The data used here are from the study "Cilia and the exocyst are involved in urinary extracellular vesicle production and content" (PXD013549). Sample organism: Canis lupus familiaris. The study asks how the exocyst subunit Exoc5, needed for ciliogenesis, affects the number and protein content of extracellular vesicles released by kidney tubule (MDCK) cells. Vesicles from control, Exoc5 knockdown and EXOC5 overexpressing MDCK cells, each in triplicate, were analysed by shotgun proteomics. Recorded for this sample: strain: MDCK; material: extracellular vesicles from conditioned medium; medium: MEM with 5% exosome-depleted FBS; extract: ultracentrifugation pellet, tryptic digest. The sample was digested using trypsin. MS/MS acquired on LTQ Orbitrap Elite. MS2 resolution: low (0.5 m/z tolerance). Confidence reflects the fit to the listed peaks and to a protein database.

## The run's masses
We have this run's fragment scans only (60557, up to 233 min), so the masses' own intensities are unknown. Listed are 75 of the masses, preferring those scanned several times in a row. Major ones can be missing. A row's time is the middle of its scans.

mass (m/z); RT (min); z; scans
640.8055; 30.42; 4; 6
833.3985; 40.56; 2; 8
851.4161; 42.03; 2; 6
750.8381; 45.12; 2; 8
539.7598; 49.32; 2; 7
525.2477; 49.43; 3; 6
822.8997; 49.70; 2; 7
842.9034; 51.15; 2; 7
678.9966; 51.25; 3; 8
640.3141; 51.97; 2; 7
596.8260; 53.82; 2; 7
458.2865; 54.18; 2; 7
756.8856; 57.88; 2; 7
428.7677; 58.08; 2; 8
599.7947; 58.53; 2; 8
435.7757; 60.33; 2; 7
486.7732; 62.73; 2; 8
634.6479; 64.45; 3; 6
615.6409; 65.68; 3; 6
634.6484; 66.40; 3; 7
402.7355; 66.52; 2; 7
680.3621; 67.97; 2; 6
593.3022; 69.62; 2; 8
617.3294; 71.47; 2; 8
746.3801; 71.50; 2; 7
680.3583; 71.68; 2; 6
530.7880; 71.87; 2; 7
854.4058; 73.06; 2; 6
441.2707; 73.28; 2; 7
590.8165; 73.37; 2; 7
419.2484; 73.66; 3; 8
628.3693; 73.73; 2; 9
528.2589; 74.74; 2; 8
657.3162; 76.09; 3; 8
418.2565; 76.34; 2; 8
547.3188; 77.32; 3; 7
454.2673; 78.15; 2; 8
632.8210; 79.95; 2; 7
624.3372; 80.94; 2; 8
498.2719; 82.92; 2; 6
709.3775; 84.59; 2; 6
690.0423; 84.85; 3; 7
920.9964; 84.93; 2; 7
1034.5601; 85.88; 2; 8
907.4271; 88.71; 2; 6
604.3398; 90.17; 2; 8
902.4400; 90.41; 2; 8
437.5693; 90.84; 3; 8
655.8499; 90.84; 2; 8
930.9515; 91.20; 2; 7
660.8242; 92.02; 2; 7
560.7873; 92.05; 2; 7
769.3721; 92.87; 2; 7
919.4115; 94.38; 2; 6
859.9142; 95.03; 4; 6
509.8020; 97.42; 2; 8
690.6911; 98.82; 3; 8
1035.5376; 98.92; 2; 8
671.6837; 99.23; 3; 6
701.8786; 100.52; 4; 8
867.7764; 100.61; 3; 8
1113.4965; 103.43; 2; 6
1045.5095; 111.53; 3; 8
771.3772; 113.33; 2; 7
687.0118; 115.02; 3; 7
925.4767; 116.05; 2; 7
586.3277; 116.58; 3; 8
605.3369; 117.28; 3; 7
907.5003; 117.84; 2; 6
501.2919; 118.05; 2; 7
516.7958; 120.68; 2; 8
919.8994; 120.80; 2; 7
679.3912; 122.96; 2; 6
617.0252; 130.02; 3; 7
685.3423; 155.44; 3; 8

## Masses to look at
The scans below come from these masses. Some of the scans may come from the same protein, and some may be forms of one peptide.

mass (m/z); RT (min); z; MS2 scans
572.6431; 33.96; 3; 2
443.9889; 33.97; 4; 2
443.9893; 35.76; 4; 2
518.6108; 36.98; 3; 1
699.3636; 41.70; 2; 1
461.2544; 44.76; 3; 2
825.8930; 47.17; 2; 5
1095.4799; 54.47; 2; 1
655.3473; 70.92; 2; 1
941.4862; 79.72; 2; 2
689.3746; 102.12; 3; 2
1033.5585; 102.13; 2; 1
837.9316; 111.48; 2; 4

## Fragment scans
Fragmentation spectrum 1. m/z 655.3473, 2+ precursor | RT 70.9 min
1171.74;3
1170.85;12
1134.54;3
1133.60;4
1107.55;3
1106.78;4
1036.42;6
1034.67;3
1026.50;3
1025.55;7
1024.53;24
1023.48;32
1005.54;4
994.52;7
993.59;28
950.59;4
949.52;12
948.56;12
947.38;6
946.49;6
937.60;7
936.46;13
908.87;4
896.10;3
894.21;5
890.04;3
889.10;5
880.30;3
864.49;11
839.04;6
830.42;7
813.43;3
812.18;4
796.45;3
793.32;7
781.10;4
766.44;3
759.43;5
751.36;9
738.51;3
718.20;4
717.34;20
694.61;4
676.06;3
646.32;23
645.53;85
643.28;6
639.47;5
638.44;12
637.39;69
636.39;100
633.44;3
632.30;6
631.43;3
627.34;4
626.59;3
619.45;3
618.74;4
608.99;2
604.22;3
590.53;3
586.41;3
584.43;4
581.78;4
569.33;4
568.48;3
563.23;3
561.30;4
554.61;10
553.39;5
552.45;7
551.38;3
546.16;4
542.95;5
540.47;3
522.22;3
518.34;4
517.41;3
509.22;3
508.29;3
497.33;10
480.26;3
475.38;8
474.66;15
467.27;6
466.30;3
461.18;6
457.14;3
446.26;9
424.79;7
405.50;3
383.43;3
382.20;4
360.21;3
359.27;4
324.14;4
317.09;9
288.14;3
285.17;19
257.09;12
Peak identities: 480.26 [y4] | 551.38 [y5 +A] | 751.36 [y7 +AE] | 864.49 [y8 +I] | 446.26 [b3 +M[Carbamidomethyl]KE] | 759.43 [b6 +IAE] | 830.42 [b7 +A] | 813.43 [b7-NH3] | 317.09 [b2 or y3] | 497.33 [y9(2+) or b8(2+)] | 993.59 [y9 or b8]
Best match: M[Carbamidomethyl]KEIAEAYLGK (prob. 25%); [Carbamidomethyl]-MKEIAEAYLGK (prob. 15%)
Localization is not certain.
Protein: Heat shock cognate 71 kDa protein (LOC119873859, A0A8C0SFV4), if the peptide is right

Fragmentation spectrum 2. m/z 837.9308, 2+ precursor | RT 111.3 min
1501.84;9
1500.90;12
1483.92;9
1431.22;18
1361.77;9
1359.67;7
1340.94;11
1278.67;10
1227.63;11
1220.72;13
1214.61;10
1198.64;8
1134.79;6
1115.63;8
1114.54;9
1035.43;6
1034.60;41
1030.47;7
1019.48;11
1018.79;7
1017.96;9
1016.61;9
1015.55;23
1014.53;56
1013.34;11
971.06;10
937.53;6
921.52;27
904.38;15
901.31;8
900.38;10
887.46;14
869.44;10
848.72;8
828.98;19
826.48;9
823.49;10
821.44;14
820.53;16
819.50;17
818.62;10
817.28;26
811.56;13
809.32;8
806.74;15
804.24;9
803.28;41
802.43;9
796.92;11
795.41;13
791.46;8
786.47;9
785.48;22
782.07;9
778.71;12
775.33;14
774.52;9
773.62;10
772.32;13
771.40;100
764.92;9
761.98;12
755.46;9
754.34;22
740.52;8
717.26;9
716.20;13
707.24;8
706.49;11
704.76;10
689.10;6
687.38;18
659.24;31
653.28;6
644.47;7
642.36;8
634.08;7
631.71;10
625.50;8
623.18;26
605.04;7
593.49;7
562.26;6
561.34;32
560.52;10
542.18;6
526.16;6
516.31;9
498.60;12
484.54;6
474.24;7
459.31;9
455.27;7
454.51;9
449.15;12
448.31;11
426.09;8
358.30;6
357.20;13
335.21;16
Peak identities: 335.21 [y2 +C[Carbamidomethyl]R] | 448.31 [y3 +L] | 561.34 [y4 +L] | 771.40 [y6 +PI] | 900.38 [y7 +E] | 1014.53 [y8 +N] | 1214.61 [y10 +SI] | 775.33 [b7] | 904.38 [b8 +E] | 1114.54 [b10 +PI] | 1227.63 [b11 +L] | 887.46 [b8-NH3] | 828.98 [precursor-H2O(2+)] | 562.26 [y4 M+1] | 772.32 [y6 M+1] | 1015.55 [y8 M+1]
Best match: LMTDSINEPILLC[Carbamidomethyl]R (prob. 99%)
Protein: Asparagine--tRNA ligase, cytoplasmic (NARS1, A0A8C0QJQ3)

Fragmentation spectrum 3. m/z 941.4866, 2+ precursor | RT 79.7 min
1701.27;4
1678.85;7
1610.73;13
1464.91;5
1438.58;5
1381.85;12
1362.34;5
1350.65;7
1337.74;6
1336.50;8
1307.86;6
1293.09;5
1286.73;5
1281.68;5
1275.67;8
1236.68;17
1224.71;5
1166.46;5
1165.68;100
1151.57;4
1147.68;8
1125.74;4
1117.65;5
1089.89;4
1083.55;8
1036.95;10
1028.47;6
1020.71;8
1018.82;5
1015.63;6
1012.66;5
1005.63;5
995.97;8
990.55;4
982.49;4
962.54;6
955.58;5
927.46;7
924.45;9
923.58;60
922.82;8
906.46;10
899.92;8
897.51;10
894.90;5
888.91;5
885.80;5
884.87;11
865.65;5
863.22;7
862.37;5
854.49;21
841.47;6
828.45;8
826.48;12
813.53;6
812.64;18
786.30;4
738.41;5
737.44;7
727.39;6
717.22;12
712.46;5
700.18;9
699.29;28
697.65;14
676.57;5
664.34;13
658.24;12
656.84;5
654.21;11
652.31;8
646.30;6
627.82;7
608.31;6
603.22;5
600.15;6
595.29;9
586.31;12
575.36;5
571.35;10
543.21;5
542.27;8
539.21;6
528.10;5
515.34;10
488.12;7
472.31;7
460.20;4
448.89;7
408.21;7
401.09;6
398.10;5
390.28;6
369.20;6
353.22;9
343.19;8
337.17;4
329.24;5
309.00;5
Peak identities: 571.35 [y5] | 658.24 [y6 +S] | 854.49 [y8 +PV] | 955.58 [y9 +T] | 1165.68 [y11 +PL] | 1236.68 [y12 +A] | 1307.86 [y13 +A] | 654.21 [y13(2+)] | 826.48 [y16(2+) +ESQ] | 575.36 [b5] | 646.30 [b6 +A] | 717.22 [b7 +A] | 927.46 [b9 +PL] | 1028.47 [b10 +T] | 1224.71 [b12 +PV] | 1610.73 [b16] | 353.22 [y3-H2O] | 1147.68 [y11-H2O] | 699.29 [b7-H2O] | 786.30 [a8]
Best match: TEESQAAPLTPVSEAVPR (prob. 99%)
Protein: Calpastatin (CAST, A0A8C0N720)

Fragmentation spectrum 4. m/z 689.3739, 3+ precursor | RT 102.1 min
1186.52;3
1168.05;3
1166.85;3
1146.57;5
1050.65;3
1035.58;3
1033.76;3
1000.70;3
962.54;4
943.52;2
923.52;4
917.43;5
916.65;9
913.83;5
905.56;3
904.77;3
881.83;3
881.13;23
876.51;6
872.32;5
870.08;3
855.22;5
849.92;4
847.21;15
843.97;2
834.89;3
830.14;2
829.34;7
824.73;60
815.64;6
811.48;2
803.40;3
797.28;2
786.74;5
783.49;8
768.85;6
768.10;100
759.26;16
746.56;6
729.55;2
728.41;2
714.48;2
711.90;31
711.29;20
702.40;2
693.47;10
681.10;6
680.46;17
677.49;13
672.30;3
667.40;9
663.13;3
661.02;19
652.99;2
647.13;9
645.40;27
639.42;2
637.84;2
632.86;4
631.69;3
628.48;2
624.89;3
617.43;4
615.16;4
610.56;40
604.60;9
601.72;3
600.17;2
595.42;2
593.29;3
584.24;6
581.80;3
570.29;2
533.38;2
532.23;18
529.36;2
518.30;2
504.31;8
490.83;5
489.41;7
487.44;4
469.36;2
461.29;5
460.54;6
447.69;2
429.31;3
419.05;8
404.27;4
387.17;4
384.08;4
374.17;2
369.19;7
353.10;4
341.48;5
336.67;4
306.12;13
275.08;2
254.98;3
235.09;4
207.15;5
Peak identities: 387.17 [y3 +VLR] | 783.49 [y7] | 610.56 [y12(2+)] | 661.02 [y13(2+) +T] | 711.29 [y14(2+) +T] | 768.10 [y15(2+) +L] | 824.73 [y16(2+) +I] | 916.65 [y18(2+) +AL] | 235.09 [b2 +AY] | 306.12 [b3 +A] | 419.05 [b4 +L] | 532.23 [b5 +I] | 645.40 [b6 +L] | 847.21 [b8 +TT] | 1146.57 [b12] | 759.26 [y15-H2O(2+) or y15-NH3(2+)] | 881.13 [y17(2+) or b18-H2O(2+)] | 533.38 [b5 M+1]
Best match: AYALILTTGNAGHPSPDVLR (prob. 99%)
Protein: Receptor-type tyrosine-protein phosphatase eta (PTPRJ, A0A8P0NP06)

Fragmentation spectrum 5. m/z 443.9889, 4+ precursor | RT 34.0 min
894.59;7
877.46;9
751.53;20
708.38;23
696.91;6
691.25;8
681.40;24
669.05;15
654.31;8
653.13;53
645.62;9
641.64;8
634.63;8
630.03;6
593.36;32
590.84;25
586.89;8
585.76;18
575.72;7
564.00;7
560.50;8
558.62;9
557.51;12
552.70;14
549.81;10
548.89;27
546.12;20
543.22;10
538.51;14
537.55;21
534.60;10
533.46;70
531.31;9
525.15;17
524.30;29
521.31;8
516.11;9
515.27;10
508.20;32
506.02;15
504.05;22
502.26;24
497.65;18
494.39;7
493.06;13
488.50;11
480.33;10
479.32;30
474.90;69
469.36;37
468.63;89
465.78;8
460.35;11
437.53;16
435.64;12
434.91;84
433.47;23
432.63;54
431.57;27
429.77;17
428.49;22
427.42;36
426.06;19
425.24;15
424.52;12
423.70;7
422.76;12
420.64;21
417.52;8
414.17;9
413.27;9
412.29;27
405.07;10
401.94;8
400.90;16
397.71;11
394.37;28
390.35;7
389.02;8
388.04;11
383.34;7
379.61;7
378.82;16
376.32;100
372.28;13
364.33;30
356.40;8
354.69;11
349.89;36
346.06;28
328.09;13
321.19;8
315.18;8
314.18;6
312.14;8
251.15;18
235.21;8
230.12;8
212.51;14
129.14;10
Peak identities: nothing assigned
Best match: not identified

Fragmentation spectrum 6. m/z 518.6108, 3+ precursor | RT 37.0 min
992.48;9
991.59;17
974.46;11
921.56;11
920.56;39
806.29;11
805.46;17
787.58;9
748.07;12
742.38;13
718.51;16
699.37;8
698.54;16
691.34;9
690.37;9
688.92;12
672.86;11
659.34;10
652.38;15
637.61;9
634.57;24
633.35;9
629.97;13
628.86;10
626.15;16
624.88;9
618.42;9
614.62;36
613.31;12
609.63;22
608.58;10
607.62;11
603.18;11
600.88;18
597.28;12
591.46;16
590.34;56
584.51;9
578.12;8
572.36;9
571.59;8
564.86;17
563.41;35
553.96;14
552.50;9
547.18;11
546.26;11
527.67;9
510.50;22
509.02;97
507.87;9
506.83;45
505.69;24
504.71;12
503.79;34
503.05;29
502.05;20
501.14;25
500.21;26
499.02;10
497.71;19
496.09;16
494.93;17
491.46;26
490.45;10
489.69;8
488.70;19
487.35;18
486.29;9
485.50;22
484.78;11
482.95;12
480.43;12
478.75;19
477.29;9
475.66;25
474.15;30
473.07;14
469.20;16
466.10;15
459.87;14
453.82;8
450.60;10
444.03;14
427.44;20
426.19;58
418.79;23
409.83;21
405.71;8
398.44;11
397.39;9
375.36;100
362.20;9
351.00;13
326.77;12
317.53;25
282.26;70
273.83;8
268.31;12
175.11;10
Peak identities: 175.11 [y1 +R] | 375.36 [y3 +SL] | 718.51 [y6 +QSQ] | 805.46 [y7 +S] | 920.56 [y8 +D] | 991.59 [y9 +A] | 564.86 [y10(2+) +H] | 426.19 [b4] | 563.41 [b5 +H] | 282.26 [b5(2+)] | 418.79 [b8(2+) +ADS] | 482.95 [b9(2+) +Q] | 590.34 [y5 or b11(2+)] | 806.29 [y7 M+1] | 921.56 [y8 M+1] | 992.48 [y9 M+1]
Best match: RGVLHADSQSQSLR (prob. 99%)
Protein: protein-tyrosine-phosphatase (PTPN14, A0A8C0M9B7)

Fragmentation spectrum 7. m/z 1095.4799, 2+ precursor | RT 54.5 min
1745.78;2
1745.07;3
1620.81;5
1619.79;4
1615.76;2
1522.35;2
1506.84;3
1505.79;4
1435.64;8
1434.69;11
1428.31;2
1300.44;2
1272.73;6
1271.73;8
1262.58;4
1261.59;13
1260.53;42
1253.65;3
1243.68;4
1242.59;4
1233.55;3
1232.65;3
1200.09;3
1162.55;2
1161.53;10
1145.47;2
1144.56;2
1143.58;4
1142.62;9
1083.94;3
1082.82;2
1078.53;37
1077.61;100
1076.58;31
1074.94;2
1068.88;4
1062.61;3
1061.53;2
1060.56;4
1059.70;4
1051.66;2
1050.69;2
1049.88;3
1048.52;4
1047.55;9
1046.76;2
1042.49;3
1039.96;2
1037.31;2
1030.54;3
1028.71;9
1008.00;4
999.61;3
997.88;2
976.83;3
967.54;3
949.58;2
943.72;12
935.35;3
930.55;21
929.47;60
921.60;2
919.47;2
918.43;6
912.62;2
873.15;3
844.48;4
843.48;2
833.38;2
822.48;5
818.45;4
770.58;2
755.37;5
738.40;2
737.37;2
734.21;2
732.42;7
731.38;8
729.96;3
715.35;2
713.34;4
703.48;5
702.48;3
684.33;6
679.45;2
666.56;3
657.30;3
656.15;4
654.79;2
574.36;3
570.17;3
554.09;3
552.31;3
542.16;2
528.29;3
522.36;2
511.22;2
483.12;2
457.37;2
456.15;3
Peak identities: 574.36 [y5] | 703.48 [y6 +E] | 929.47 [y8 +PE] | 1028.71 [y9 +V] | 1142.62 [y10 +N] | 1271.73 [y11 +E] | 1434.69 [y12 +Y] | 1505.79 [y13 +A] | 1619.79 [y14 +N] | 943.72 [y16(2+) +HE] | 684.33 [b6] | 755.37 [b7 +A] | 918.43 [b8 +Y] | 1047.55 [b9 +E] | 1161.53 [b10 +N] | 1260.53 [b11 +V] | 1615.76 [b14 +PEE] | 1253.65 [y11-H2O] | 552.31 [b5-H2O] | 737.37 [b7-H2O] | 738.40 [b7-NH3] | 1030.54 [b9-NH3] | 1242.59 [b11-H2O] | 919.47 [b8 M+1] | 930.55 [y8 M+1] | 1048.52 [b9 M+1] | 1162.55 [b10 M+1] | 1261.59 [b11 M+1] | 1272.73 [y11 M+1] | 1435.64 [y12 M+1] | 1506.84 [y13 M+1] | 1620.81 [y14 M+1]
Best match: SSEHENAYENVPEEEGNVR with an M+1 precursor (prob. 99%)
Protein: PDZK1-interacting protein 1 (PDZK1IP1, A0A8P0SYE2)

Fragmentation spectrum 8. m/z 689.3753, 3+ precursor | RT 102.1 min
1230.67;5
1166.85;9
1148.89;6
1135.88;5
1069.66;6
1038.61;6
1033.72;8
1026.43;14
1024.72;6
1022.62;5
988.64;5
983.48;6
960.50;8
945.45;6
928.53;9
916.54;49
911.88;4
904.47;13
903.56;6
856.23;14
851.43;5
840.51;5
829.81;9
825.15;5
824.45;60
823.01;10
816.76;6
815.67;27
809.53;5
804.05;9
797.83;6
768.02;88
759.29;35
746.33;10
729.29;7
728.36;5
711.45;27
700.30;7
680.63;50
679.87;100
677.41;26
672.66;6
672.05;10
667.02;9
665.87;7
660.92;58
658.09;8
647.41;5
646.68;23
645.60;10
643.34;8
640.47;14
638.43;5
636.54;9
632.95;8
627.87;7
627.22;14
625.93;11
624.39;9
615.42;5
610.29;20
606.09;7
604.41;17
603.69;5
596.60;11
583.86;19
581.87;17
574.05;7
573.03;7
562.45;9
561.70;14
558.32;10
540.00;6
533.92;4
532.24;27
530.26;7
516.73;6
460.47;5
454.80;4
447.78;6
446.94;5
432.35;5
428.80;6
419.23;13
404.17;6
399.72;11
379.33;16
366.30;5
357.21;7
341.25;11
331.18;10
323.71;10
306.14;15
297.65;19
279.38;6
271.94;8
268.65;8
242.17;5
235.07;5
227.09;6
The same precursor as scan 4 and at about the same time. The peaks in common include that scan's b4, b5, y12(2+), y13(2+), y14(2+), y15(2+), y16(2+) and y18(2+).
Peak identities: 581.87 [y11(2+)] | 610.29 [y12(2+) +G] | 660.92 [y13(2+) +T] | 711.45 [y14(2+) +T] | 768.02 [y15(2+) +L] | 824.45 [y16(2+) +I] | 916.54 [y18(2+) +AL] | 235.07 [b2 +AY] | 306.14 [b3 +A] | 419.23 [b4 +L] | 532.24 [b5 +I] | 746.33 [b7 +LT] | 904.47 [b9 +TG] | 840.51 [b17(2+)] | 960.50 [y9-NH3] | 815.67 [y16-H2O(2+)]
Best match: AYALILTTGNAGHPSPDVLR (prob. 99%)
Protein: Receptor-type tyrosine-protein phosphatase eta (PTPRJ, A0A8P0NP06)

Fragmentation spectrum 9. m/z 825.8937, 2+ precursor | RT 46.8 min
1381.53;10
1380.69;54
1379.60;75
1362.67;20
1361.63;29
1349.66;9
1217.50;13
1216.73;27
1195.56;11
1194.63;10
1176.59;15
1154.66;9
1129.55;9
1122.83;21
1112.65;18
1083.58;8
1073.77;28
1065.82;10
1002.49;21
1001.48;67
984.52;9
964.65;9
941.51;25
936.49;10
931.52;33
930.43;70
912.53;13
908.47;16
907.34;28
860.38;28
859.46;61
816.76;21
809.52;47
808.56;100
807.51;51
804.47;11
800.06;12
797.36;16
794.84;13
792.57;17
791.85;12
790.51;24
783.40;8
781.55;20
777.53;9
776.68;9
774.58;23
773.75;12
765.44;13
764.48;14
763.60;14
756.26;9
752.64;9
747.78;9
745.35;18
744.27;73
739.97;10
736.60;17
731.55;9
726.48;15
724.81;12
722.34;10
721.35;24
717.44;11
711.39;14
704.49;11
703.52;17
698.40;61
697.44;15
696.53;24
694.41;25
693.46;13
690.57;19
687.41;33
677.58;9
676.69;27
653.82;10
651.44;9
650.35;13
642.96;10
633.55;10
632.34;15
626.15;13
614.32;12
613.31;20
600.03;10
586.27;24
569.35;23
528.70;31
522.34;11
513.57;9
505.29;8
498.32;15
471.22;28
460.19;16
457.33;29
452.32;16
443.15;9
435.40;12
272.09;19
Peak identities: 457.33 [y4] | 586.27 [y5 +E] | 687.41 [y6 +T] | 744.27 [y7 +G] | 859.46 [y8 +D] | 930.43 [y9 +A] | 1001.48 [y10 +A] | 1129.55 [y11 +Q] | 1216.73 [y12 +S] | 1379.60 [y13 +Y] | 739.97 [y14(2+) +V] | 790.51 [y15(2+) +T] | 435.40 [b4] | 522.34 [b5 +S] | 650.35 [b6 +Q] | 721.35 [b7 +A] | 792.57 [b8 +A] | 907.34 [b9 +D] | 1194.63 [b12 +GTE] | 632.34 [b6-H2O] | 1176.59 [b12-H2O] | 272.09 [y2 or b3] | 1361.63 [b14-H2O or y13-H2O] | 816.76 [precursor-H2O(2+)] | 722.34 [b7 M+1] | 745.35 [y7 M+1] | 860.38 [y8 M+1] | 908.47 [b9 M+1] | 931.52 [y9 M+1] | 1002.49 [y10 M+1] | 1380.69 [y13 M+1]
Best match: ATVYSQAADGTEGQPR (prob. 99%)
Protein: Receptor-type tyrosine-protein phosphatase eta (PTPRJ, A0A8P0NP06)

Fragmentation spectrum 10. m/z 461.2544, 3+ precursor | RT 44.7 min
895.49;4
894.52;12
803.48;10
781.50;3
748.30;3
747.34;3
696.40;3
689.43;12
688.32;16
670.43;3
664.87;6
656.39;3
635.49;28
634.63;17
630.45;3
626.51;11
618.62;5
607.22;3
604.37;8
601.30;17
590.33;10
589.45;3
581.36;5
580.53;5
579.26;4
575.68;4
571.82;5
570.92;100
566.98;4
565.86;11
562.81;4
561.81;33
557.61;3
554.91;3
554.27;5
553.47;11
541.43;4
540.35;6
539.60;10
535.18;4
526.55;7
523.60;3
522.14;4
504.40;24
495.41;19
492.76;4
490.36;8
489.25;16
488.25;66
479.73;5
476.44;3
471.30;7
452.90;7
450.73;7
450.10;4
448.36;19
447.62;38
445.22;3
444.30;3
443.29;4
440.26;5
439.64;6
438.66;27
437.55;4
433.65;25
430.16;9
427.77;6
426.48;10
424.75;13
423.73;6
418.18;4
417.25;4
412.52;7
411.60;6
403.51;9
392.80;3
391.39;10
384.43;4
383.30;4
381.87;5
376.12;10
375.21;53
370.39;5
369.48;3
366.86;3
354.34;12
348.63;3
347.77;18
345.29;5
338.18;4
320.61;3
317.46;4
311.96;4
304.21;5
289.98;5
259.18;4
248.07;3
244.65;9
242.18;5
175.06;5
Peak identities: 175.06 [y1 +R] | 304.21 [y2 +E] | 375.21 [y3 +A] | 488.25 [y4 +L] | 244.65 [y4(2+)] | 601.30 [y5 +I] | 688.32 [y6 +S] | 803.48 [y7 +D] | 570.92 [y10(2+) +AEH] | 242.18 [b2 +LK] | 579.26 [b5 +AEH] | 347.77 [b6(2+) +D] | 391.39 [b7(2+) +S] | 894.52 [b8 +I] | 447.62 [b8(2+)] | 504.40 [b9(2+) +L] | 403.51 [b11(3+) +AE] | 561.81 [y10-H2O(2+)] | 438.66 [b8-H2O(2+)] | 495.41 [b9-H2O(2+)] | 376.12 [y3 M+1] | 489.25 [y4 M+1] | 895.49 [b8 M+1]
Best match: LKAEHDSILAER (prob. 99%)
Protein: threonine--tRNA ligase (TARS1, A0A8P0TGA2)

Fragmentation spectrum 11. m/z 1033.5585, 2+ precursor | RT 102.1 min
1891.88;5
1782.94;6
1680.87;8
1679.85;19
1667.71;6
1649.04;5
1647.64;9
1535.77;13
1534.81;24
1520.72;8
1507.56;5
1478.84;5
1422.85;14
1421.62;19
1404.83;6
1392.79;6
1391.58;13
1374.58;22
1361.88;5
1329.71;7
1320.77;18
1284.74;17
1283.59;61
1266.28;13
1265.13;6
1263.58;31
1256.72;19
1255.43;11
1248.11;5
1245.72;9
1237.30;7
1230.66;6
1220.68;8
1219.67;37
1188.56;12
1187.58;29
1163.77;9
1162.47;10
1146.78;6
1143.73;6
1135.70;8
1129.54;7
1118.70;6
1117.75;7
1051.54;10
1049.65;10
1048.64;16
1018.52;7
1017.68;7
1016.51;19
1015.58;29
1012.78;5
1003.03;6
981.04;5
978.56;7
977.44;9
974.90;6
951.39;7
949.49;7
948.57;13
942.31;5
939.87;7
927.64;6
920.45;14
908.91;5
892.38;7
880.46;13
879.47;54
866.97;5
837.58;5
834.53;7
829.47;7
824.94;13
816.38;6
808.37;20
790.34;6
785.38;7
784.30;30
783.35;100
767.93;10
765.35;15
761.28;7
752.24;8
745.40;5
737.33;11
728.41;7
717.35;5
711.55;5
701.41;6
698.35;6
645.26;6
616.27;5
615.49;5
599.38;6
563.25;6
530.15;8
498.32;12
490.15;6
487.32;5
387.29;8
Same neutral mass as scan 8, in a different charge state and at about the same time. Shared peaks include that scan's y14(2+), y15(2+) and y16(2+).
Peak identities: 387.29 [y3 +VLR] | 599.38 [y5 +PD] | 783.35 [y7 +PS] | 920.45 [y8 +H] | 977.44 [y9 +G] | 1048.64 [y10 +A] | 1162.47 [y11 +N] | 1219.67 [y12 +G] | 1320.77 [y13 +T] | 1421.62 [y14 +T] | 711.55 [y14(2+)] | 1534.81 [y15 +L] | 767.93 [y15(2+)] | 1647.64 [y16 +I] | 824.94 [y16(2+)] | 645.26 [b6] | 1018.52 [b10] | 1146.78 [b12 +AG] | 1283.59 [b13 +H] | 1679.85 [b17] | 1891.88 [b19 +VL] | 765.35 [y7-H2O] | 1404.83 [y14-NH3] | 728.41 [b7-H2O] | 829.47 [b8-H2O] | 1129.54 [b12-NH3] | 784.30 [y7 M+1] | 978.56 [y9 M+1] | 1049.65 [y10 M+1] | 1220.68 [y12 M+1] | 1284.74 [b13 M+1] | 1535.77 [y15 M+1] | 1680.87 [b17 M+1]
Best match: AYALILTTGNAGHPSPDVLR (prob. 99%)
Protein: Receptor-type tyrosine-protein phosphatase eta (PTPRJ, A0A8P0NP06)

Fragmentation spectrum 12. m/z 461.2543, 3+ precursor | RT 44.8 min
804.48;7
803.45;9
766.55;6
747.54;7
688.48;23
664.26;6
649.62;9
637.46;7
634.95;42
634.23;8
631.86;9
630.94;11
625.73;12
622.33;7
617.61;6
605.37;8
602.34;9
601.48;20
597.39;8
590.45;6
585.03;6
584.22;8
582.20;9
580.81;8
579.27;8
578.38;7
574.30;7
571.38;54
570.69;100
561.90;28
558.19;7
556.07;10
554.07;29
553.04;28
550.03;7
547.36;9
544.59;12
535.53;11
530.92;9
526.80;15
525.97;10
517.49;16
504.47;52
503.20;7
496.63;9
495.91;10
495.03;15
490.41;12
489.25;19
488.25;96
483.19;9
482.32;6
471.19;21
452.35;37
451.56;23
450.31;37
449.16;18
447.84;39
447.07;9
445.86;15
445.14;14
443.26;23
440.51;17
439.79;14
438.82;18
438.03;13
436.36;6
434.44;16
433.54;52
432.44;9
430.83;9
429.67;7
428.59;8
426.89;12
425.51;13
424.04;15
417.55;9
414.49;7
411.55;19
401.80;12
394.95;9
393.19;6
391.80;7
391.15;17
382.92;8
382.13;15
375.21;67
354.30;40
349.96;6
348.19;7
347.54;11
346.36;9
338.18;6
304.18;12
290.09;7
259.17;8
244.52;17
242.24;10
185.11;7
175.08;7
The same precursor as scan 10 and at about the same time. Recurring here: scan 10's y1, y2, y3, y4, y5, y6, y7 and y10(2+).
Peak identities: 175.08 [y1 +R] | 304.18 [y2 +E] | 375.21 [y3 +A] | 488.25 [y4 +L] | 601.48 [y5 +I] | 688.48 [y6 +S] | 803.45 [y7 +D] | 535.53 [y9(2+) +EH] | 570.69 [y10(2+) +A] | 634.95 [y11(2+) +K] | 242.24 [b2 +LK] | 579.27 [b5 +AEH] | 391.15 [b7(2+) +DS] | 447.84 [b8(2+) +I] | 504.47 [b9(2+) +L] | 489.25 [y4 M+1] | 602.34 [y5 M+1]
Best match: LKAEHDSILAER (prob. 99%)
Protein: threonine--tRNA ligase (TARS1, A0A8P0TGA2)

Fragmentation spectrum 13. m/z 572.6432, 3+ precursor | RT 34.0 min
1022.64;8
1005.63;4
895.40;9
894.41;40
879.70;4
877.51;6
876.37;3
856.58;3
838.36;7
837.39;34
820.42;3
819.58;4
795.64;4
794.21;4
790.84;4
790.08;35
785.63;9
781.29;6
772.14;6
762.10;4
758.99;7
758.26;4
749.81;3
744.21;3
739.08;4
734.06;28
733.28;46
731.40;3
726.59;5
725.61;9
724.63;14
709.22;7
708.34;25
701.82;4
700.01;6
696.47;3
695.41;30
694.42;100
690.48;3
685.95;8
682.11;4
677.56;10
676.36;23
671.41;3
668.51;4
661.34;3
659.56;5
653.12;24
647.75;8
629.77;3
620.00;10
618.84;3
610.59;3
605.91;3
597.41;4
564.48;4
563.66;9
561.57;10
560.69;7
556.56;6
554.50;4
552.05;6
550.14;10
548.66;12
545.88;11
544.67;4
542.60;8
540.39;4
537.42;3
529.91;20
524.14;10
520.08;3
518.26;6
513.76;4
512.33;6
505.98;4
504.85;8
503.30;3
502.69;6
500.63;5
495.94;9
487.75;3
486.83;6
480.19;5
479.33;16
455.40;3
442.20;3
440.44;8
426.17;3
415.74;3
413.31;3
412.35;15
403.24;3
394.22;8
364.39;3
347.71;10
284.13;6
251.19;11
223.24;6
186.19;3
Peak identities: 412.35 [y4] | 540.39 [y5 +K] | 597.41 [y6 +G] | 694.42 [y7 +P] | 347.71 [y7(2+)] | 440.44 [y9(2+) +GK] | 504.85 [y10(2+) +E] | 733.28 [y14(2+)] | 790.08 [y15(2+) +L] | 251.19 [b2 +HL] | 479.33 [b4 +LD] | 708.34 [b6 +ND] | 837.39 [b7 +E] | 894.41 [b8 +G] | 653.12 [b12(2+)] | 785.63 [b15(2+) +PPA] | 524.14 [b15(3+)] | 394.22 [y4-H2O] | 495.94 [y10-H2O(2+)] | 724.63 [y14-H2O(2+)] | 413.31 [y4 M+1] | 480.19 [b4 M+1] | 695.41 [y7 M+1] | 709.22 [b6 M+1] | 838.36 [b7 M+1] | 895.40 [b8 M+1]
Best match: HLLDNDEGKPGKPPAK (prob. 99%)
Protein: Calpastatin (CAST, A0A8C0N720)

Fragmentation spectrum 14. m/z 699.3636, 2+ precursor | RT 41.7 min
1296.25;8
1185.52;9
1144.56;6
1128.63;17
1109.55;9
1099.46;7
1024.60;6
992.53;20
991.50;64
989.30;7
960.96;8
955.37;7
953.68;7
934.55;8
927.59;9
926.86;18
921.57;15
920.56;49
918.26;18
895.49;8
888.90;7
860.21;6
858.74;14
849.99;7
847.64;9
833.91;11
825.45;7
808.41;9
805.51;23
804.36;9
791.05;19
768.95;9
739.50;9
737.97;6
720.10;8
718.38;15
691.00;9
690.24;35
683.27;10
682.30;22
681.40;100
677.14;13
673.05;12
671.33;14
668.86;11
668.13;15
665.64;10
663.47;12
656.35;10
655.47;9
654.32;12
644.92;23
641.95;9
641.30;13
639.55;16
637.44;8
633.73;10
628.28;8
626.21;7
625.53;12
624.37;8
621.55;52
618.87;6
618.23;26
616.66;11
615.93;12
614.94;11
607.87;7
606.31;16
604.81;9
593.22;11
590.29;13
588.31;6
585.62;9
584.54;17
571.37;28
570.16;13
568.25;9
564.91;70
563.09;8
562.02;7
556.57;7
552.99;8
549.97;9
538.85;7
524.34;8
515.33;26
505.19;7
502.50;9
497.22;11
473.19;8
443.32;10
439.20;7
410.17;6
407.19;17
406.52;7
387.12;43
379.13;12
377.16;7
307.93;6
Against scan 6, the neutral mass is about 156.10 Da lighter. Shared peaks include scan 6's y6, y7, y8, y9 and y10(2+). Moved by the same mass: scan 6's b5 to 407.19 (b4 here).
Peak identities: 590.29 [y5] | 718.38 [y6 +Q] | 805.51 [y7 +S] | 920.56 [y8 +D] | 991.50 [y9 +A] | 1128.63 [y10 +H] | 564.91 [y10(2+)] | 621.55 [y11(2+) +L] | 407.19 [b4] | 808.41 [b8] | 895.49 [b9 +S] | 690.24 [precursor-H2O(2+)] | 921.57 [y8 M+1] | 992.53 [y9 M+1]
Best match: GVLHADSQSQSLR (prob. 99%)
Protein: protein-tyrosine-phosphatase (PTPN14, A0A8C0M9B7)

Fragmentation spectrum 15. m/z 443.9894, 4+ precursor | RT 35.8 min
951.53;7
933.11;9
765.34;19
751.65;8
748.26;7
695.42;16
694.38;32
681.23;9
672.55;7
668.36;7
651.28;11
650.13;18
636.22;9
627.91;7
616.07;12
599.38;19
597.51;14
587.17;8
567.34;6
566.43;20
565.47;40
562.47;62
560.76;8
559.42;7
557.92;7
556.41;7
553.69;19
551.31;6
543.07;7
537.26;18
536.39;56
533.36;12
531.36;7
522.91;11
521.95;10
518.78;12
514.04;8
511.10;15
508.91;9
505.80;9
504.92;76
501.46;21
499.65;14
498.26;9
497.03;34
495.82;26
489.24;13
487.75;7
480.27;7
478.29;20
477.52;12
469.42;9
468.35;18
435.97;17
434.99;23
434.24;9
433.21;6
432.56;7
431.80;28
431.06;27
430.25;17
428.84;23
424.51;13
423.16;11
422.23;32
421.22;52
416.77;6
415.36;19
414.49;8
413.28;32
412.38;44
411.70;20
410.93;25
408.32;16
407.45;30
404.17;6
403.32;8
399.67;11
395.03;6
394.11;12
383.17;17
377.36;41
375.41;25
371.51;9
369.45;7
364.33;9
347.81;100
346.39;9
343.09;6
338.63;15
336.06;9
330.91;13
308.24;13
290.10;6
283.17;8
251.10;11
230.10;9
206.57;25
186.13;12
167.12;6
Peak identities: 412.38 [y4] | 597.51 [y6 +GK] | 694.38 [y7 +P] | 347.81 [y7(2+)] | 504.92 [y10(2+) +EGK] | 562.47 [y11(2+) +D] | 308.24 [b2 +H[Carbamidomethyl]L] | 421.22 [b3 +L] | 536.39 [b4 +D] | 765.34 [b6 +ND] | 383.17 [b6(2+)] | 951.53 [b8 +EG] | 290.10 [b2-H2O] | 748.26 [b6-NH3] | 531.36 [b9-H2O(2+)] | 672.55 [b12-H2O(2+)] | 167.12 [a1] | 537.26 [b4 M+1] | 695.42 [y7 M+1]
Best match: H[Carbamidomethyl]LLDNDEGKPGKPPAK (prob. 40%); [Carbamidomethyl]-HLLDNDEGKPGKPPAK (prob. 20%)
Localization is not certain.
Protein: Calpastatin (CAST, A0A8C0N720), if the peptide is right

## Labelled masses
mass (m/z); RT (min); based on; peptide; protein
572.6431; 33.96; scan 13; HLLDNDEGKPGKPPAK; CAST
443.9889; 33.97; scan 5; not assigned; -
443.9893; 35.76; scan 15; H[Carbamidomethyl]LLDNDEGKPGKPPAK (only a guess); CAST, if the peptide is right
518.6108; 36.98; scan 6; RGVLHADSQSQSLR; PTPN14
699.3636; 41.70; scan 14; GVLHADSQSQSLR; PTPN14
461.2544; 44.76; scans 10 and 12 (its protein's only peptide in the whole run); LKAEHDSILAER; TARS1 (rests on one peptide)
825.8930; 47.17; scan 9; ATVYSQAADGTEGQPR; PTPRJ
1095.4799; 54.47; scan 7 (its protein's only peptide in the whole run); SSEHENAYENVPEEEGNVR with an M+1 precursor; PDZK1IP1 (rests on one peptide)
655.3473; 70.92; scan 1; M[Carbamidomethyl]KEIAEAYLGK (only a guess); Heat shock cognate 71 kDa protein (A0A8C0SFV4), if the peptide is right
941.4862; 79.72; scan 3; TEESQAAPLTPVSEAVPR; CAST
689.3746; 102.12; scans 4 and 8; AYALILTTGNAGHPSPDVLR; PTPRJ
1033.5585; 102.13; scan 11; AYALILTTGNAGHPSPDVLR; PTPRJ
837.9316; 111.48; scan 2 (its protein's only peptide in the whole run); LMTDSINEPILLC[Carbamidomethyl]R; NARS1 (rests on one peptide)

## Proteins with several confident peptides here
- Scans 3 and 13: 2 peptides of Calpastatin (CAST, A0A8C0N720). These scans cover residues 482-499 and 711-726 of its 918 residues. Scan 15 may belong here too.
- Scans 4, 8, 9 and 11: 2 peptides of Receptor-type tyrosine-protein phosphatase eta (PTPRJ, A0A8P0NP06). These scans cover residues 264-279 and 772-791 of its 1261 residues.
- Scans 6 and 14: 2 peptides of protein-tyrosine-phosphatase (PTPN14, A0A8C0M9B7). These scans cover residues 512-525 of its 1245 residues.